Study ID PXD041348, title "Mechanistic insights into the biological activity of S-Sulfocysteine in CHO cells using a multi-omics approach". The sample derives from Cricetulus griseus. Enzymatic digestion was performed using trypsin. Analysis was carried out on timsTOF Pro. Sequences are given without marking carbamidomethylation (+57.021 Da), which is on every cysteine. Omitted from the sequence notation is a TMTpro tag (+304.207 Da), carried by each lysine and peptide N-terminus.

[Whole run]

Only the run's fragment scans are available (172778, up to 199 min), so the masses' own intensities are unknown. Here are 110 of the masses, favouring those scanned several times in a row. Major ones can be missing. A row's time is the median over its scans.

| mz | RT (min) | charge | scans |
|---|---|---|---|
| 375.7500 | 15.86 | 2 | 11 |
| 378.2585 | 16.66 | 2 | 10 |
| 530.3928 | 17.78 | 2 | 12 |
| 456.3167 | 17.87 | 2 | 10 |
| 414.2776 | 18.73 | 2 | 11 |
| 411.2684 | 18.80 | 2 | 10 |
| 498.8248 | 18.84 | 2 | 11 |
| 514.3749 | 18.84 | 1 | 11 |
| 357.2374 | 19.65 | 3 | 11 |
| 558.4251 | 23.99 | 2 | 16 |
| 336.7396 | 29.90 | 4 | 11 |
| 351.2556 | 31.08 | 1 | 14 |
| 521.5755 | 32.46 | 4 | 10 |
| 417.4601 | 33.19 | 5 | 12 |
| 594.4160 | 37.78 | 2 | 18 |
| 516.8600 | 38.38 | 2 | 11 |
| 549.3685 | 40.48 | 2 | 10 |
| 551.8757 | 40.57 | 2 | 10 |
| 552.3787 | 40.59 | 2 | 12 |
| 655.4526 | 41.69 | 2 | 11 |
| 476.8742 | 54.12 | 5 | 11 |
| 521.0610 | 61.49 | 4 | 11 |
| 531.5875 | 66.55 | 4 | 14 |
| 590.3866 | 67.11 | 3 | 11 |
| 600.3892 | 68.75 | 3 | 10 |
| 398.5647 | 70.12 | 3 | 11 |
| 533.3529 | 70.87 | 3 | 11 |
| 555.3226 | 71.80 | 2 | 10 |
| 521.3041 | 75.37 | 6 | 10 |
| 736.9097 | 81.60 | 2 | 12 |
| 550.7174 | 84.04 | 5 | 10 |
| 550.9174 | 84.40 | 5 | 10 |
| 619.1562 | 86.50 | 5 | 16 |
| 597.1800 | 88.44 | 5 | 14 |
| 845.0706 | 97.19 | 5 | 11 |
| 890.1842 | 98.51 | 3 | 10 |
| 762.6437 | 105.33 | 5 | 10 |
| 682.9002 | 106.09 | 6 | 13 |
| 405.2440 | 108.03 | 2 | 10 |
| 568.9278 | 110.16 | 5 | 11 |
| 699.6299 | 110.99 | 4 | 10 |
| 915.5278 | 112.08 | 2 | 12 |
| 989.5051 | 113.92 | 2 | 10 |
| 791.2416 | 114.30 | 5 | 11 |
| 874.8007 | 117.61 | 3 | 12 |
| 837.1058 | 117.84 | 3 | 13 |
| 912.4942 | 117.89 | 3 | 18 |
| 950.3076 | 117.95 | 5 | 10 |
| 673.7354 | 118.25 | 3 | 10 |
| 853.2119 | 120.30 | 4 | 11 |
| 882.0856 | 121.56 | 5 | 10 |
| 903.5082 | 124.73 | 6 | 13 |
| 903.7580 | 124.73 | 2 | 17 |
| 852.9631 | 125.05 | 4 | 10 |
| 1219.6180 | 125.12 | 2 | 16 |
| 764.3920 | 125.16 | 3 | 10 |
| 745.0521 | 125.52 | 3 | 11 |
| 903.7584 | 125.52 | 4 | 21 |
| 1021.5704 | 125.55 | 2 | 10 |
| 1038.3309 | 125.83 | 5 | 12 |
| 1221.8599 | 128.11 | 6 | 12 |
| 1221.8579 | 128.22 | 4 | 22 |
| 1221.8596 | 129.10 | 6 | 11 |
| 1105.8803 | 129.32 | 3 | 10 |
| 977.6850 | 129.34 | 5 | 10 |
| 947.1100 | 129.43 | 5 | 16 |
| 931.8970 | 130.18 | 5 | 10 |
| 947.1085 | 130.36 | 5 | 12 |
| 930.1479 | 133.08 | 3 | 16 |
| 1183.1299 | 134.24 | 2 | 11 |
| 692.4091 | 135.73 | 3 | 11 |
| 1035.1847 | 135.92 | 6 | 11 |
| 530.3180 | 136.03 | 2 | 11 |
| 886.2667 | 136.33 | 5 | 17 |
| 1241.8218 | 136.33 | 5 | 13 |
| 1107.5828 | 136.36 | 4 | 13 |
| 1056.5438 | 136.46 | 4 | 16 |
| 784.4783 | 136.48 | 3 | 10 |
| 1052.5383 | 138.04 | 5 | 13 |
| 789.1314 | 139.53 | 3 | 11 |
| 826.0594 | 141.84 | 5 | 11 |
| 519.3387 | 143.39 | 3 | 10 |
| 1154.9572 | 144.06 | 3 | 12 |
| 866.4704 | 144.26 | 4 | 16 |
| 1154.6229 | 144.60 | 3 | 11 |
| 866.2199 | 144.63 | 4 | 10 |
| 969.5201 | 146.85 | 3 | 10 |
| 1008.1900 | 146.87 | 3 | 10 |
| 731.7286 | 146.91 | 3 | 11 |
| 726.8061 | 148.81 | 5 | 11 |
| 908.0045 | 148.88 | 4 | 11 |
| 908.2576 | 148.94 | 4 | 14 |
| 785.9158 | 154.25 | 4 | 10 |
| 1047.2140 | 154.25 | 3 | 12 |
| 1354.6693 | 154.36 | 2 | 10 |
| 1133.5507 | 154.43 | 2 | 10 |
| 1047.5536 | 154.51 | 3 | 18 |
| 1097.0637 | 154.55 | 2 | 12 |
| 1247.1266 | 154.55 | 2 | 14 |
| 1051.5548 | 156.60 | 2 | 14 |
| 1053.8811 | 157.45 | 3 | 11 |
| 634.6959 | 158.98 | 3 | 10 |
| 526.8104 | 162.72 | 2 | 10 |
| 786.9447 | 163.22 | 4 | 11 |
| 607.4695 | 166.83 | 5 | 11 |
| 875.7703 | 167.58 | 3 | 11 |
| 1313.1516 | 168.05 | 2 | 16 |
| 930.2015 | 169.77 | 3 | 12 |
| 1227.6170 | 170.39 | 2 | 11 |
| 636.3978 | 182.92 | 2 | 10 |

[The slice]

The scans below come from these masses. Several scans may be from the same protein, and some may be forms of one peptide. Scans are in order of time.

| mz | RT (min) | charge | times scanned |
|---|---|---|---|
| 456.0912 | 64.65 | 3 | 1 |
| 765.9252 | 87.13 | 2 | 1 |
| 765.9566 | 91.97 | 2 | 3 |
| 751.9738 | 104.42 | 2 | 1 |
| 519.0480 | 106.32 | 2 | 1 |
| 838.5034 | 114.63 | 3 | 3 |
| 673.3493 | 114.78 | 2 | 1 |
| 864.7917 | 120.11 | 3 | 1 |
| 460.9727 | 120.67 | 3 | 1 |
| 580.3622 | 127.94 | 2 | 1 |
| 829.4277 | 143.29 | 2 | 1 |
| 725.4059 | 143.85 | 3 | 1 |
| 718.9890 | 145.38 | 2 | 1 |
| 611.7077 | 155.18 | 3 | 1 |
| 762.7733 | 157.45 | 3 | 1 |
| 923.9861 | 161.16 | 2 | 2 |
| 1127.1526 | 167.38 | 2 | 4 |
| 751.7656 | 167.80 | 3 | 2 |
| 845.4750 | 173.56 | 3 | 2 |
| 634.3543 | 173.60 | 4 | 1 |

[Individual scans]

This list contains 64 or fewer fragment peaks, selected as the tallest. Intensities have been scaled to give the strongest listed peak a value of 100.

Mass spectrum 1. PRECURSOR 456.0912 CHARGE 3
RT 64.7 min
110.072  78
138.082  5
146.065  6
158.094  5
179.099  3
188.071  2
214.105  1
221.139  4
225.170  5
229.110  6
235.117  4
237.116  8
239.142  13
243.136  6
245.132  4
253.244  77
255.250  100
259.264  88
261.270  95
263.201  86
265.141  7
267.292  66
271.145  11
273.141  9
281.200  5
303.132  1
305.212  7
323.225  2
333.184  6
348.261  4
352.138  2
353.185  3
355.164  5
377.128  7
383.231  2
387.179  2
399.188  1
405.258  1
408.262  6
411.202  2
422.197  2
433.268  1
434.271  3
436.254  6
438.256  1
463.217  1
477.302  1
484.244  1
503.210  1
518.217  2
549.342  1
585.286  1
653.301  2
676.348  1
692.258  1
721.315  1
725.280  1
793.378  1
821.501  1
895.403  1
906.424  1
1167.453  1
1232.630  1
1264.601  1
Annotated peaks: no ion series assigned
Candidate: unknown

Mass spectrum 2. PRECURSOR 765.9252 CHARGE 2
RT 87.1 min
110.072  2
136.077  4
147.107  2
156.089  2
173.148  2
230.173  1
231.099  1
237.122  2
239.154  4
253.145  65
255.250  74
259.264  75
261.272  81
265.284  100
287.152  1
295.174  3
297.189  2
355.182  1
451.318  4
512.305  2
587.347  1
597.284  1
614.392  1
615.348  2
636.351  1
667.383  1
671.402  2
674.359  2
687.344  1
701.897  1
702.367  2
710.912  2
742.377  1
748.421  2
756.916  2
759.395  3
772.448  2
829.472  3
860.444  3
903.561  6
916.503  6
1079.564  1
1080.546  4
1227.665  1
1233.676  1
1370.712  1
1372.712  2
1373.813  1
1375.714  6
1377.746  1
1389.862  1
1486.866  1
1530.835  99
Annotated peaks:
m/z 1530.835: precursor
m/z 916.503: y6
m/z 136.077: Imm-Y
m/z 451.318: y1
m/z 829.472: y5
m/z 759.395: b4
m/z 860.444: b5
m/z 702.367: b3
m/z 772.448: y4
m/z 671.402: y3
m/z 615.348: b2
m/z 756.916: precursor-H2O++
m/z 587.347: a2
m/z 1079.564: y7
Candidate: FYSGTGYK, probable, 90%
Protein: V-type proton ATPase subunit a (Tcirg1, G3I3X8)

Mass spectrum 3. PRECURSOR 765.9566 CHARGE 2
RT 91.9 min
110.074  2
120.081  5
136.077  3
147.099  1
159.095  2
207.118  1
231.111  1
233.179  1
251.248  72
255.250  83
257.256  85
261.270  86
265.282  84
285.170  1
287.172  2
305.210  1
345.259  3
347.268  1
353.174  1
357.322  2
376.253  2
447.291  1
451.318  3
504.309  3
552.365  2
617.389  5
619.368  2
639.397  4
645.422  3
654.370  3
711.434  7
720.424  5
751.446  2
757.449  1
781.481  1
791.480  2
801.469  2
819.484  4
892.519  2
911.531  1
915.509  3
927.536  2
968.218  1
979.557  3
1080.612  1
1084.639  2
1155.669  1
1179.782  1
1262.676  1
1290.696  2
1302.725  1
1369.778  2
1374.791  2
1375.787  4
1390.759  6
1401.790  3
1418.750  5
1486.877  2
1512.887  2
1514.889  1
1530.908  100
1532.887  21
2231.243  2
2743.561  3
Annotated peaks:
m/z 1530.908: precursor
m/z 120.081: Imm-F
m/z 617.389: b4
m/z 639.397: y3
m/z 504.309: b3
m/z 451.318: y1
m/z 979.557: b7
m/z 552.365: y2
m/z 892.519: b6
m/z 376.253: b1
m/z 1084.639: y7
m/z 1080.612: b8
m/z 757.449: precursor-NH3++
m/z 447.291: b2
m/z 1155.669: y8
Candidate: AAGIFQSTK, probable, 90%
Protein: Cytochrome c oxidase subunit 6C (LOC103161269, A0A8C2LBE9)

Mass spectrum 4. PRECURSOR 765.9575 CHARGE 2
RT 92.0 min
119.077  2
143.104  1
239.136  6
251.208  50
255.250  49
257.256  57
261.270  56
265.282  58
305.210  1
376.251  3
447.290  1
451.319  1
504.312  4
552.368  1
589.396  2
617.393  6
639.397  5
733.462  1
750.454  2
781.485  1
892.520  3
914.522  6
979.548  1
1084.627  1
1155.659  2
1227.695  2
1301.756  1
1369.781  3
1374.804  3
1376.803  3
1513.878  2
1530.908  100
The same precursor as scan 3 and at about the same time. The peaks in common include scan 3's b4, b6, b7, y1, y2, y3, y7 and y8.
Annotated peaks:
m/z 1530.908: precursor
m/z 914.522: y5
m/z 617.393: b4
m/z 639.397: y3
m/z 504.312: b3
m/z 376.251: b1
m/z 892.520: b6
m/z 589.396: a4
m/z 1155.659: y8
m/z 447.290: b2
m/z 552.368: y2
m/z 451.319: y1
m/z 1084.627: y7
m/z 979.548: b7
Candidate: AAGIFQSTK, probable, 90%
Protein: Cytochrome c oxidase subunit 6C (LOC103161269, A0A8C2LBE9)

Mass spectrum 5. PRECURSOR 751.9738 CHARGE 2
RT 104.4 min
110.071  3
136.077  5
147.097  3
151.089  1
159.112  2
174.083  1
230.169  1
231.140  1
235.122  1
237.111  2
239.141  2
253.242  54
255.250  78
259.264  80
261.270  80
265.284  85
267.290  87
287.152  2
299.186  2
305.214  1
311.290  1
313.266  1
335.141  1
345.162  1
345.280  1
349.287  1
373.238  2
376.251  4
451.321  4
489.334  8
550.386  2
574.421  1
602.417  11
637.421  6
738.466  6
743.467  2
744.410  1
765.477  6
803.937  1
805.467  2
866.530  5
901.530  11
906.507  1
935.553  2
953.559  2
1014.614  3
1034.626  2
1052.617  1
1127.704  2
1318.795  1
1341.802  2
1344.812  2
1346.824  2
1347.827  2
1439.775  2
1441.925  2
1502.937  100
Annotated peaks:
m/z 1502.937: precursor
m/z 901.530: y5
m/z 602.417: b3
m/z 489.334: b2
m/z 765.477: b4
m/z 637.421: y3
m/z 738.466: y4
m/z 136.077: Imm-Y
m/z 866.530: b5
m/z 376.251: b1
m/z 451.321: y1
m/z 1014.614: y6
m/z 550.386: y2
m/z 1034.626: b7-H2O
m/z 1127.704: y7
m/z 743.467: precursor-NH3++
m/z 935.553: b6-H2O
m/z 953.559: b6
m/z 574.421: a3
m/z 1052.617: b7
m/z 305.214: whole tag
Candidate: ALIYTSVK, probable, 90%
Protein: Dynein light intermediate chain (Dync1li1, A0A8C2QLB3)

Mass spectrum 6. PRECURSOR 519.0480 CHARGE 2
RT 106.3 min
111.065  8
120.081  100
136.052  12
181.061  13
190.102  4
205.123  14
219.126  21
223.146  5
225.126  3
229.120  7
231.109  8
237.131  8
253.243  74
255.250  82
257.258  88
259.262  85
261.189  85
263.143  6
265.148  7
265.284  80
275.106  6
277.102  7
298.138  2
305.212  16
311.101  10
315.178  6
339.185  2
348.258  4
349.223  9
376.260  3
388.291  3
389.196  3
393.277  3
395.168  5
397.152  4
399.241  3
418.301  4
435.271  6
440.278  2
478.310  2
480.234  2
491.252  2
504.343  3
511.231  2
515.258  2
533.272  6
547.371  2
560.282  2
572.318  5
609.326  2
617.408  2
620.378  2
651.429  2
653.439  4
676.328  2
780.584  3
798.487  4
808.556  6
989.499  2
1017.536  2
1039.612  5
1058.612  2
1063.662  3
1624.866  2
Annotated peaks: no ion series assigned
Candidate: no reliable match

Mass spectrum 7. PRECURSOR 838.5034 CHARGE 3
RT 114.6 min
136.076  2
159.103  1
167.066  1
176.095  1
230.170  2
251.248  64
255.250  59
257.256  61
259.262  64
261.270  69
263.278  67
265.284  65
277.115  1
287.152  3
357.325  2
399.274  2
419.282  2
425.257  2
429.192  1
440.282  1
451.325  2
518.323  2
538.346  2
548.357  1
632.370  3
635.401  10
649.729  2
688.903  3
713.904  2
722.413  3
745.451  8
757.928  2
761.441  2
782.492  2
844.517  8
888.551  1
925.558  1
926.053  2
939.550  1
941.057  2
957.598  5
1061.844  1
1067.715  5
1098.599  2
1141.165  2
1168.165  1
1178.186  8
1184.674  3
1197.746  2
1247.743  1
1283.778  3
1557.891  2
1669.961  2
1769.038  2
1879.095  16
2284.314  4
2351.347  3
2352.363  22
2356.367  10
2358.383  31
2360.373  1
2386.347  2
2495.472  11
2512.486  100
Annotated peaks:
m/z 1879.095: b11
m/z 635.401: y3
m/z 745.451: b4
m/z 844.517: b5
m/z 1067.715: y4
m/z 957.598: b6
m/z 1283.778: y6
m/z 632.370: b3
m/z 722.413: y7++
m/z 1769.038: y10
m/z 538.346: y2
m/z 1669.961: y9
m/z 451.325: y1
m/z 518.323: b2
m/z 713.904: y7-NH3++
Candidate: NVNLVLLCSEKPSK, probable, 90%
Protein: Zinc finger RNA-binding protein (Zfr, A0A9J7JD48)

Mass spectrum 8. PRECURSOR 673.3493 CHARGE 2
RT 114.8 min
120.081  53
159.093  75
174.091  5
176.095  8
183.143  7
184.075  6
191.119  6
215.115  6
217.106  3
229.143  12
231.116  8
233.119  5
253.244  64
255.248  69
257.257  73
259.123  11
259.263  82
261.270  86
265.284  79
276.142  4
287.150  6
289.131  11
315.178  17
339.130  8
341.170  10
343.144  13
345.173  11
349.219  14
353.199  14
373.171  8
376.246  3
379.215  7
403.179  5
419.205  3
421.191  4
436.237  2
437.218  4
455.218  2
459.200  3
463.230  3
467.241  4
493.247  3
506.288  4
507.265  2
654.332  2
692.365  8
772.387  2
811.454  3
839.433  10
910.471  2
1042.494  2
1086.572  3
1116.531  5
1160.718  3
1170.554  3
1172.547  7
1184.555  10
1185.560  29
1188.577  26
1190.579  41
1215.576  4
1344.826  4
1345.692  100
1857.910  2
Annotated peaks:
m/z 1345.692: precursor
m/z 159.093: Imm-W
m/z 120.081: Imm-F
m/z 839.433: b5
m/z 692.365: b4
m/z 215.115: y2-NH3
m/z 506.288: b3
m/z 419.205: y4-NH3
m/z 455.218: y8-H2O++
m/z 654.332: y6
m/z 507.265: y5
m/z 910.471: b6
Candidate: GGSWFAGFGR, secure, 99%
Protein: NADH dehydrogenase [ubiquinone] flavoprotein 1, mitochondrial (Ndufv1, A0A8C2MFK9)

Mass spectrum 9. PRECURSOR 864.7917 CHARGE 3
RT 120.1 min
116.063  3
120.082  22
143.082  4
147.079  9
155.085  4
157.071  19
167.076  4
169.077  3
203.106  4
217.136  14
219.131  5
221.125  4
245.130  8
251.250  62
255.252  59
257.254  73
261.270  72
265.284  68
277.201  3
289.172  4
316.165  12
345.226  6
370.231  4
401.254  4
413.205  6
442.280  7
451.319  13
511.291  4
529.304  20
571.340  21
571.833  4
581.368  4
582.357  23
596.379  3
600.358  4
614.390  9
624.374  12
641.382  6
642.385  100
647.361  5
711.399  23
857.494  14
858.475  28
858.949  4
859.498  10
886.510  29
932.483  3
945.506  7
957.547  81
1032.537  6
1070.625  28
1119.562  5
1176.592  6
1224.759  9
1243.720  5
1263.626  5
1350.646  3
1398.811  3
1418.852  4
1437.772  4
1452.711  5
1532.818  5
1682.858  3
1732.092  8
Annotated peaks:
m/z 642.385: b3
m/z 957.547: b6
m/z 886.510: b5
m/z 1070.625: b7
m/z 858.475: y4
m/z 582.357: y2
m/z 711.399: y3
m/z 120.082: Imm-F
m/z 571.340: b8++
m/z 529.304: b2
m/z 451.319: y1
m/z 624.374: b3-H2O
m/z 316.165: internal PFA
m/z 614.390: a3
m/z 245.130: internal PF
m/z 945.506: y5
m/z 442.280: b1
m/z 1176.592: y8
m/z 1032.537: y6
m/z 1119.562: y7
m/z 1263.626: y9
m/z 511.291: b2-H2O
m/z 370.231: b4++
m/z 858.949: b15-H2O++
m/z 1350.646: y10
m/z 932.483: b16-H2O++
Candidate: HSIPFALATSSGSSSFEMK, secure, 99%
Protein: Pseudouridine-5'-phosphatase (Pudp, G3HJM4)

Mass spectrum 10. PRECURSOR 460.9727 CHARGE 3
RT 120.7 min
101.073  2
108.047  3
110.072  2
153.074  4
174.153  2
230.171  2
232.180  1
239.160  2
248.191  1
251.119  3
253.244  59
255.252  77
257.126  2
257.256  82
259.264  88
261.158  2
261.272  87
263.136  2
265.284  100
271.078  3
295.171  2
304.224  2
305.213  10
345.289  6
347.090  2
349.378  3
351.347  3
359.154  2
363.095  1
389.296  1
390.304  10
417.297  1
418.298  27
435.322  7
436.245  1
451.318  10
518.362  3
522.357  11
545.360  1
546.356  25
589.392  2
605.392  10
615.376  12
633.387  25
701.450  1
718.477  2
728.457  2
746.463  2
Annotated peaks:
m/z 418.298: b1
m/z 546.356: b2
m/z 633.387: b3
m/z 615.376: b3-H2O
m/z 522.357: y2
m/z 390.304: a1
m/z 451.318: y1
m/z 605.392: a3
m/z 305.213: whole tag
m/z 518.362: a2
m/z 746.463: b4
m/z 718.477: a4
m/z 728.457: b4-H2O
Candidate: LQSLLAK, probable, 90%
Protein: Dynein light intermediate chain (Dync1li1, A0A8C2QLB3)

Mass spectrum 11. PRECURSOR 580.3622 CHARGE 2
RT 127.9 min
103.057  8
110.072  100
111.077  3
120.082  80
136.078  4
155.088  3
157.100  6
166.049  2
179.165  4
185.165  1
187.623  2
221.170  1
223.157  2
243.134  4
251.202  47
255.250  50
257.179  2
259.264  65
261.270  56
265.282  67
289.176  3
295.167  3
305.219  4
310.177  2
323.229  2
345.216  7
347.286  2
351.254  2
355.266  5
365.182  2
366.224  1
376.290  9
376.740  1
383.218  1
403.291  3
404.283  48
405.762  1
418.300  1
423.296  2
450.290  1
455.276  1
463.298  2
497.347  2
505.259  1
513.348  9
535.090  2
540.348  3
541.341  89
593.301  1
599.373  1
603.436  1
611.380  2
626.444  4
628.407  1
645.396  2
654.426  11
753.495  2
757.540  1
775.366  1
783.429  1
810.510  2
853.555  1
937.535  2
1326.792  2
Annotated peaks:
m/z 110.072: Imm-H
m/z 541.341: b2
m/z 120.082: Imm-F
m/z 404.283: b1
m/z 654.426: b3
m/z 376.290: a1
m/z 513.348: a2
m/z 111.077: Imm-H M+1
m/z 753.495: b4
m/z 810.510: b5
m/z 405.762: b5++
Candidate: VHIVGAFL, probable, 90%
Protein: Cytochrome c oxidase subunit 6C (LOC103161269, A0A8C2LBE9)

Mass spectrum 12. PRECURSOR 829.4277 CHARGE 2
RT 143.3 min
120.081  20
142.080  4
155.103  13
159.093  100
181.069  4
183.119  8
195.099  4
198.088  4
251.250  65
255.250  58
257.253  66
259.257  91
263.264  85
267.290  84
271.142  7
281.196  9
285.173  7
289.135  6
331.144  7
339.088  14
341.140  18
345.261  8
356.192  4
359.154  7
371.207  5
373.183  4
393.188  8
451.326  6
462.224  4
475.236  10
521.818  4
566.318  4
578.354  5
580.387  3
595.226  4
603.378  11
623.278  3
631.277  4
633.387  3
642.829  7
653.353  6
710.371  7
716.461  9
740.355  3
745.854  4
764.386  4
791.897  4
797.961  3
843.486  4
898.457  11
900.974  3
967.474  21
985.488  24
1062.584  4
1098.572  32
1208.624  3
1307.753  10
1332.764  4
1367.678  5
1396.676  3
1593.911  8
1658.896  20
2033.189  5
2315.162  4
Annotated peaks:
m/z 159.093: Imm-W
m/z 1098.572: b8
m/z 985.488: b7
m/z 967.474: b7-H2O
m/z 120.081: Imm-F
m/z 898.457: b6
m/z 710.371: b4
m/z 653.353: b3
m/z 356.192: y3-H2O
m/z 566.318: b2
Candidate: NFSGSTSLWQNI, favoured, 70% or other, outside chance, 30%
Protein: calcium/calmodulin-dependent protein kinase (LOC100752268, A0A8C2ME85), if the peptide is right

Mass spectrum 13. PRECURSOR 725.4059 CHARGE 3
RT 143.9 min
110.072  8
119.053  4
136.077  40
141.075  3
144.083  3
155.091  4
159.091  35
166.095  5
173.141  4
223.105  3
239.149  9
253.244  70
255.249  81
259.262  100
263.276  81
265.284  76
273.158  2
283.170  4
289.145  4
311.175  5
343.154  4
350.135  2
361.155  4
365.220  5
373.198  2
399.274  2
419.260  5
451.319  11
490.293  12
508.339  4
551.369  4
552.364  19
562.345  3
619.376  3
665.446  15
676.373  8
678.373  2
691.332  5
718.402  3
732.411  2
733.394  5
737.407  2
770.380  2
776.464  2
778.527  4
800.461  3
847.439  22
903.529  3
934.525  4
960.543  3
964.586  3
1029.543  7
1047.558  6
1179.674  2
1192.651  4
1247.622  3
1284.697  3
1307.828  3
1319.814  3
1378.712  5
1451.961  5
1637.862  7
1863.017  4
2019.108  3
Annotated peaks:
m/z 136.077: Imm-Y
m/z 159.091: Imm-W
m/z 847.439: b5
m/z 552.364: y2
m/z 665.446: y3
m/z 490.293: b2
m/z 451.319: y1
m/z 676.373: b3
m/z 1029.543: b7-H2O
m/z 1047.558: b7
m/z 419.260: b1
m/z 733.394: b4
m/z 778.527: y4
m/z 964.586: y6
m/z 350.135: internal YAD
Candidate: NAWGNLSYADLITK, secure, 99%
Protein: Forkhead box protein O1 (Foxo1, A0A8C2LPH3)

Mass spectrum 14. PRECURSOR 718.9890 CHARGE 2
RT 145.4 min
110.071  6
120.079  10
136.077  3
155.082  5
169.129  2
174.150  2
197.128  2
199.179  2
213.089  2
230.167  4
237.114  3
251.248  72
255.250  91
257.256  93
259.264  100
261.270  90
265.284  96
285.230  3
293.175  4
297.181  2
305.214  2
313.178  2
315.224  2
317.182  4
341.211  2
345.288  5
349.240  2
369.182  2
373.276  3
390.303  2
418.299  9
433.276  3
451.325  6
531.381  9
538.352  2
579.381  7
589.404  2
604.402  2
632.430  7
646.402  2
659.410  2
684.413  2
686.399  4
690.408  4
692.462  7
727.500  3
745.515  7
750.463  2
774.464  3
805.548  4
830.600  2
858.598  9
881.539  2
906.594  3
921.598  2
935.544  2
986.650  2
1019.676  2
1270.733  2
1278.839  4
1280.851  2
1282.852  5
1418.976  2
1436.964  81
Annotated peaks:
m/z 1436.964: precursor
m/z 531.381: b2
m/z 418.299: b1
m/z 858.598: b5
m/z 692.462: y3
m/z 632.430: b3
m/z 579.381: y2
m/z 745.515: b4
m/z 451.325: y1
m/z 805.548: y4
m/z 906.594: y5
m/z 727.500: b4-H2O
m/z 1019.676: y6
m/z 390.303: a1
m/z 986.650: b6
m/z 830.600: a5
m/z 305.214: whole tag
Candidate: LLTLLQK, probable, 90%
Protein: Sepiapterin reductase (Spr, A0A8C2LYB3)

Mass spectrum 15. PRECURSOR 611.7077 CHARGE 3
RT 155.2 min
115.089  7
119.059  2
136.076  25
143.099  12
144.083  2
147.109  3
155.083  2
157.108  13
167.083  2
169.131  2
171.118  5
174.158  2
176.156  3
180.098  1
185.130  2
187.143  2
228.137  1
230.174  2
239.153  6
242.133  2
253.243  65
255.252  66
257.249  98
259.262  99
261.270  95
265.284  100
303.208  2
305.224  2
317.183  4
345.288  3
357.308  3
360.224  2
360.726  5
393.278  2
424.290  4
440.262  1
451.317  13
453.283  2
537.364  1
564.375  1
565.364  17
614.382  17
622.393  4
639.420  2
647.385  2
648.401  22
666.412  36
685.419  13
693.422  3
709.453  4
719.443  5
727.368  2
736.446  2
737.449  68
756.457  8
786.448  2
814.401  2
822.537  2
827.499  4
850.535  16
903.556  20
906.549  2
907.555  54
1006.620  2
Annotated peaks:
m/z 737.449: b4
m/z 907.555: b6
m/z 666.412: b3
m/z 136.076: Imm-Y
m/z 648.401: b3-H2O
m/z 565.364: b2
m/z 614.382: y2
m/z 850.535: b5
m/z 685.419: y3
m/z 451.317: y1
m/z 756.457: y4
m/z 719.443: b4-H2O
m/z 827.499: y5
m/z 709.453: a4
m/z 424.290: a1
m/z 822.537: a5
m/z 1006.620: b7
Candidate: FLTALGVAAAYK, secure, 99%
Protein: Cytochrome c oxidase subunit 6C (LOC103161269, A0A8C2LBE9)

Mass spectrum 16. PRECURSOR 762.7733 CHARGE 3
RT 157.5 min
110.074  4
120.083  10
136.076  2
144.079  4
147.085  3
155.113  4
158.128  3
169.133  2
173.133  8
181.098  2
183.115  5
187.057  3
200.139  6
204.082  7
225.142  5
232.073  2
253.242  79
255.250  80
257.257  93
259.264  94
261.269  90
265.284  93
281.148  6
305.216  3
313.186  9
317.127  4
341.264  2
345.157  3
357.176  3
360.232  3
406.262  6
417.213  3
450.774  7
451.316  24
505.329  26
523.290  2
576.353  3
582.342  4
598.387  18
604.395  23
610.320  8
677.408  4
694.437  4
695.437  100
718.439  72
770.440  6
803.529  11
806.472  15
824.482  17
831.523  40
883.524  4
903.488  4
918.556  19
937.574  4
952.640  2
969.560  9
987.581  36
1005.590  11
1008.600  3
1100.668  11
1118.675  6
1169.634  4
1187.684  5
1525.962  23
Annotated peaks:
m/z 695.437: y3
m/z 718.439: b4
m/z 831.523: b5
m/z 987.581: b7-H2O
m/z 505.329: b2
m/z 451.316: y1
m/z 604.395: b3
m/z 918.556: b6
m/z 598.387: y2
m/z 824.482: y4
m/z 806.472: y4-H2O
m/z 1005.590: b7
m/z 1100.668: b8-H2O
m/z 803.529: a5
m/z 120.083: Imm-F
m/z 313.186: internal VVN
m/z 1118.675: b8
m/z 406.262: b1
m/z 937.574: y5
m/z 1008.600: y6
m/z 345.157: internal LCA
m/z 305.216: whole tag
Candidate: TVVNISSLCALEPFK, secure, 99%
Protein: Sepiapterin reductase (Spr, A0A8C2LYB3)

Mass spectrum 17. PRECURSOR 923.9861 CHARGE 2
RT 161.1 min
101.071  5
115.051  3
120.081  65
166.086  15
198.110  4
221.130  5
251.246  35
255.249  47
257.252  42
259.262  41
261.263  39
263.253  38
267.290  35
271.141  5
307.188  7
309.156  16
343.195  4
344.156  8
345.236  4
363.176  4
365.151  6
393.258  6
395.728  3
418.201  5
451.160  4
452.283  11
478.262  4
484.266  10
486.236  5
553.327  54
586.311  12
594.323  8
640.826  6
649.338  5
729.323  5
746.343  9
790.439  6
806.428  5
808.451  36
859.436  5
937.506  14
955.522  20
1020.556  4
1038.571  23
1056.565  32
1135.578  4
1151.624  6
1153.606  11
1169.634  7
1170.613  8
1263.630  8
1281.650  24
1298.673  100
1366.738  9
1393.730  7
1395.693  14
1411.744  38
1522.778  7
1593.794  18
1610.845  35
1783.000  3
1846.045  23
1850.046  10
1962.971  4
Annotated peaks:
m/z 1298.673: b9
m/z 120.081: Imm-F
m/z 553.327: b2
m/z 1411.744: b10
m/z 808.451: b5
m/z 1610.845: b12
m/z 1056.565: b7
m/z 1281.650: b9-NH3
m/z 1038.571: b7-H2O
m/z 955.522: b6
m/z 1593.794: b12-NH3
m/z 166.086: y1
m/z 937.506: b6-H2O
m/z 1395.693: y13
m/z 452.283: b1
m/z 1170.613: b8
m/z 344.156: internal TNQ
m/z 1393.730: b10-H2O
m/z 1522.778: b11-NH3
m/z 790.439: b5-H2O
m/z 101.071: Imm-Q
m/z 271.141: internal QAA
Candidate: FTPGTFTNQIQAAF, secure, 99%
Protein: Small ribosomal subunit protein uS2 (Rpsa, P38982)

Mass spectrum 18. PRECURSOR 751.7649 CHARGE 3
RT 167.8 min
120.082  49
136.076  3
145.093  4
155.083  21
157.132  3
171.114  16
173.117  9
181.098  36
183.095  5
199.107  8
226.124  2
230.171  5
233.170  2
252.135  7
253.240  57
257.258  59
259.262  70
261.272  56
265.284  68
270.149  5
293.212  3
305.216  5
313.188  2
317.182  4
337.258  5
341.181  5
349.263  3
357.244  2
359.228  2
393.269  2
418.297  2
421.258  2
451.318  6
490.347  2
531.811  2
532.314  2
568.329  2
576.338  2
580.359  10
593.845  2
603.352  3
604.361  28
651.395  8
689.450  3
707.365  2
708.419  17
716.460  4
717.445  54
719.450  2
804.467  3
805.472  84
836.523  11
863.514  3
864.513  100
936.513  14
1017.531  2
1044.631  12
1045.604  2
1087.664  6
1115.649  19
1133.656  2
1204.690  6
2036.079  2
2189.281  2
Annotated peaks:
m/z 864.513: b5
m/z 805.472: y5
m/z 717.445: b4
m/z 120.082: Imm-F
m/z 181.098: internal PT-H2O
m/z 604.361: b3
m/z 155.083: internal PG
m/z 1115.649: b8-H2O
m/z 708.419: y4
m/z 171.114: internal PT-CO
m/z 936.513: y6
m/z 836.523: a5
m/z 580.359: y2
m/z 199.107: internal PT
m/z 651.395: y3
m/z 1204.690: b9
m/z 451.318: y1
m/z 341.181: internal PTAA
m/z 305.216: whole tag
m/z 689.450: a4
m/z 418.297: b1
m/z 1133.656: b8
Candidate: LADLFPTAALMPGAEK, secure, 99%
Protein: Pseudouridine-5'-phosphatase (Pudp, G3HJM4)

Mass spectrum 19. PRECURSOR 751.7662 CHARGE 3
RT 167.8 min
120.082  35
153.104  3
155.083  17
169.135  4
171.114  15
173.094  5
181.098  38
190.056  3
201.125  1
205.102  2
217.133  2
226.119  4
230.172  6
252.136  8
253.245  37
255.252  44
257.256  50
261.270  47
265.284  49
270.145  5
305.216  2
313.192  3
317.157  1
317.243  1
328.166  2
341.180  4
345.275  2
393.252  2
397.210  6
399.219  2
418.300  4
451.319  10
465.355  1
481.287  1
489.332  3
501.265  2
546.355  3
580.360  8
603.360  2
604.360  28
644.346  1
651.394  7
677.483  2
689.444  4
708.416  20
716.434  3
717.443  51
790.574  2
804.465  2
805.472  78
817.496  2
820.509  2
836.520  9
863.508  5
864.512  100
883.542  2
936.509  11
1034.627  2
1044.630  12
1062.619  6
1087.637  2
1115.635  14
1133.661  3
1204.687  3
The same precursor as scan 18 and at about the same time. The peaks in common include that scan's b8, b9, y1, y2, y3, y4, y5 and y6.
Annotated peaks:
m/z 864.512: b5
m/z 805.472: y5
m/z 717.443: b4
m/z 120.082: Imm-F
m/z 604.360: b3
m/z 708.416: y4
m/z 1115.635: b8-H2O
m/z 936.509: y6
m/z 451.319: y1
m/z 836.520: a5
m/z 580.360: y2
m/z 651.394: y3
m/z 1062.619: b7
m/z 270.145: internal PTA
m/z 689.444: a4
m/z 418.300: b1
m/z 341.180: internal PTAA
m/z 226.119: internal PGA
m/z 489.332: b2
m/z 1204.687: b9
m/z 1133.661: b8
m/z 305.216: whole tag
Candidate: LADLFPTAALMPGAEK, secure, 99%
Protein: Pseudouridine-5'-phosphatase (Pudp, G3HJM4)

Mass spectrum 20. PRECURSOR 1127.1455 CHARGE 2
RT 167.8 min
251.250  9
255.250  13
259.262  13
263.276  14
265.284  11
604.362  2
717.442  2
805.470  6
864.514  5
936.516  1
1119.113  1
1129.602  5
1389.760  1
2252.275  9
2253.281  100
Same neutral mass as scan 19, at another charge and at about the same time. Shared peaks include that scan's b3, b4, b5, y5 and y6.
Annotated peaks:
m/z 2253.281: precursor
m/z 805.470: y5
m/z 864.514: b5
m/z 604.362: b3
m/z 717.442: b4
m/z 1389.760: y11
m/z 936.516: y6
Candidate: LADLFPTAALMPGAEK, probable, 90%
Protein: Pseudouridine-5'-phosphatase (Pudp, G3HJM4)

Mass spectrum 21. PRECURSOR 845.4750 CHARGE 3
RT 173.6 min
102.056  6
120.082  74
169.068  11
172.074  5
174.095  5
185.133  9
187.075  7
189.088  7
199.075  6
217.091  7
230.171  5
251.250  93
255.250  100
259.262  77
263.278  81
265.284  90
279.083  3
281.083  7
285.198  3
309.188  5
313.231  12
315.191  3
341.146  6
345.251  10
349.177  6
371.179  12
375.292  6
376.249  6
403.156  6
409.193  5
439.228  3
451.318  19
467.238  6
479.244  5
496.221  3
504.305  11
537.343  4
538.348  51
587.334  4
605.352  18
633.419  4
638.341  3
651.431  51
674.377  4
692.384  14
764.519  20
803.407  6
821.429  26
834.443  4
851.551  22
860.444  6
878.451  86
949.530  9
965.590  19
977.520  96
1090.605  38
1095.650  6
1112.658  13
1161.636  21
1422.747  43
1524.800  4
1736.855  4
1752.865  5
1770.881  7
Annotated peaks:
m/z 977.520: b8
m/z 878.451: b7
m/z 120.082: Imm-F
m/z 538.348: y2
m/z 651.431: y3
m/z 1422.747: b12
m/z 1090.605: b9
m/z 821.429: b6
m/z 851.551: y5
m/z 1161.636: b10
m/z 764.519: y4
m/z 965.590: y6
m/z 451.318: y1
m/z 605.352: b4
m/z 692.384: b5
m/z 1112.658: y7
m/z 504.305: b3
m/z 1770.881: b15
m/z 189.088: internal TS
m/z 376.249: b1
m/z 803.407: b6-H2O
m/z 102.056: Imm-E
m/z 860.444: b7-H2O
m/z 1752.865: b15-H2O
m/z 674.377: b5-H2O
m/z 633.419: y3-H2O
Candidate: AGATSEGVLANFFNSLLSK, secure, 99%
Protein: Dynein light intermediate chain (Dync1li1, A0A8C2QLB3)

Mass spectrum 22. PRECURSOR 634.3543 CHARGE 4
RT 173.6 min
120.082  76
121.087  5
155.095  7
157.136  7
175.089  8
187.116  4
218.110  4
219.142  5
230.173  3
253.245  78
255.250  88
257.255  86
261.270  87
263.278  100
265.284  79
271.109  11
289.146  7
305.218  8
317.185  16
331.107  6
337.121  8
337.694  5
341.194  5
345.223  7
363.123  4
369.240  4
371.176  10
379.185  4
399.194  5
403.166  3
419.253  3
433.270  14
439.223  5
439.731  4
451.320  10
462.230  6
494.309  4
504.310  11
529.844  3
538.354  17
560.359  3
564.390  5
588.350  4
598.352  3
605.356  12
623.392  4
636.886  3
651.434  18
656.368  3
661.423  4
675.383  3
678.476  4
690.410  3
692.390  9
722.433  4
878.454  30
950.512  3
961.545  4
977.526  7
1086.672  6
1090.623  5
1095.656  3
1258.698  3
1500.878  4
The same neutral mass as scan 21, at another charge and at about the same time. Shared peaks include that scan's b4, b5, b7, b8, b9, y1, y2 and y3.
Annotated peaks:
m/z 120.082: Imm-F
m/z 878.454: b7
m/z 651.434: y3
m/z 538.354: y2
m/z 433.270: b2
m/z 605.356: b4
m/z 504.310: b3
m/z 451.320: y1
m/z 692.390: b5
m/z 977.526: b8
m/z 1090.623: b9
m/z 121.087: Imm-F M+1
m/z 1095.656: y7-NH3
Candidate: AGATSEGVLANFFNSLLSK, secure, 99%
Protein: Dynein light intermediate chain (Dync1li1, A0A8C2QLB3)

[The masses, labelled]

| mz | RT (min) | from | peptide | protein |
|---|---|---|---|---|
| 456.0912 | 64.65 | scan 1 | unlabelled | - |
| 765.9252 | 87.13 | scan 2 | FYSGTGYK | Tcirg1 |
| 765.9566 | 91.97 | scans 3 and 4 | AAGIFQSTK | Cytochrome c oxidase subunit 6C (A0A8C2LBE9) |
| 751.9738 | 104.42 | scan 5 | ALIYTSVK | Dync1li1 |
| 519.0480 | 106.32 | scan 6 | unlabelled | - |
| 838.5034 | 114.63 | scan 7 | NVNLVLLCSEKPSK | Zfr |
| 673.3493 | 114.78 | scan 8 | GGSWFAGFGR | Ndufv1 |
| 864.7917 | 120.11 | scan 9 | HSIPFALATSSGSSSFEMK | Pudp |
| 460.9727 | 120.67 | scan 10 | LQSLLAK | Dync1li1 |
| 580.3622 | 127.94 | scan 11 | VHIVGAFL | Cytochrome c oxidase subunit 6C (A0A8C2LBE9) |
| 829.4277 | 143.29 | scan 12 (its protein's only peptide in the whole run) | NFSGSTSLWQNI (uncertain) | calcium/calmodulin-dependent protein kinase (A0A8C2ME85), if the peptide is right (rests on one peptide) |
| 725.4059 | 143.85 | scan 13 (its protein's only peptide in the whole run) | NAWGNLSYADLITK | Foxo1 (rests on one peptide) |
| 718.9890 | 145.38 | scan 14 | LLTLLQK | Spr |
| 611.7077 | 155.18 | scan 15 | FLTALGVAAAYK | Cytochrome c oxidase subunit 6C (A0A8C2LBE9) |
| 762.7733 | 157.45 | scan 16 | TVVNISSLCALEPFK | Spr |
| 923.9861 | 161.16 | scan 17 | FTPGTFTNQIQAAF | Rpsa |
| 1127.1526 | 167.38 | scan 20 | LADLFPTAALMPGAEK | Pudp |
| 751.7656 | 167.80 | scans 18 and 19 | LADLFPTAALMPGAEK | Pudp |
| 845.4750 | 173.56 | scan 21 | AGATSEGVLANFFNSLLSK | Dync1li1 |
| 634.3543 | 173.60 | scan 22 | AGATSEGVLANFFNSLLSK | Dync1li1 |

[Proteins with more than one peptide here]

- Scans 3, 4, 11 and 15: 3 peptides of Cytochrome c oxidase subunit 6C (LOC103161269, A0A8C2LBE9). These scans cover residues 21-38 and 67-75 of its 75 residues.
- Scans 5, 10, 21 and 22: 3 peptides of Dynein light intermediate chain (Dync1li1, A0A8C2QLB3). These scans cover residues 281-288, 379-385 and 436-454 of its 523 residues.
- Scans 9, 18, 19 and 20: 2 peptides of Pseudouridine-5'-phosphatase (Pudp, G3HJM4). These scans cover residues 83-98 and 106-124 of its 229 residues.
- Scans 14 and 16: 2 peptides of Sepiapterin reductase (Spr, A0A8C2LYB3). These scans cover residues 152-166 and 242-248 of its 265 residues.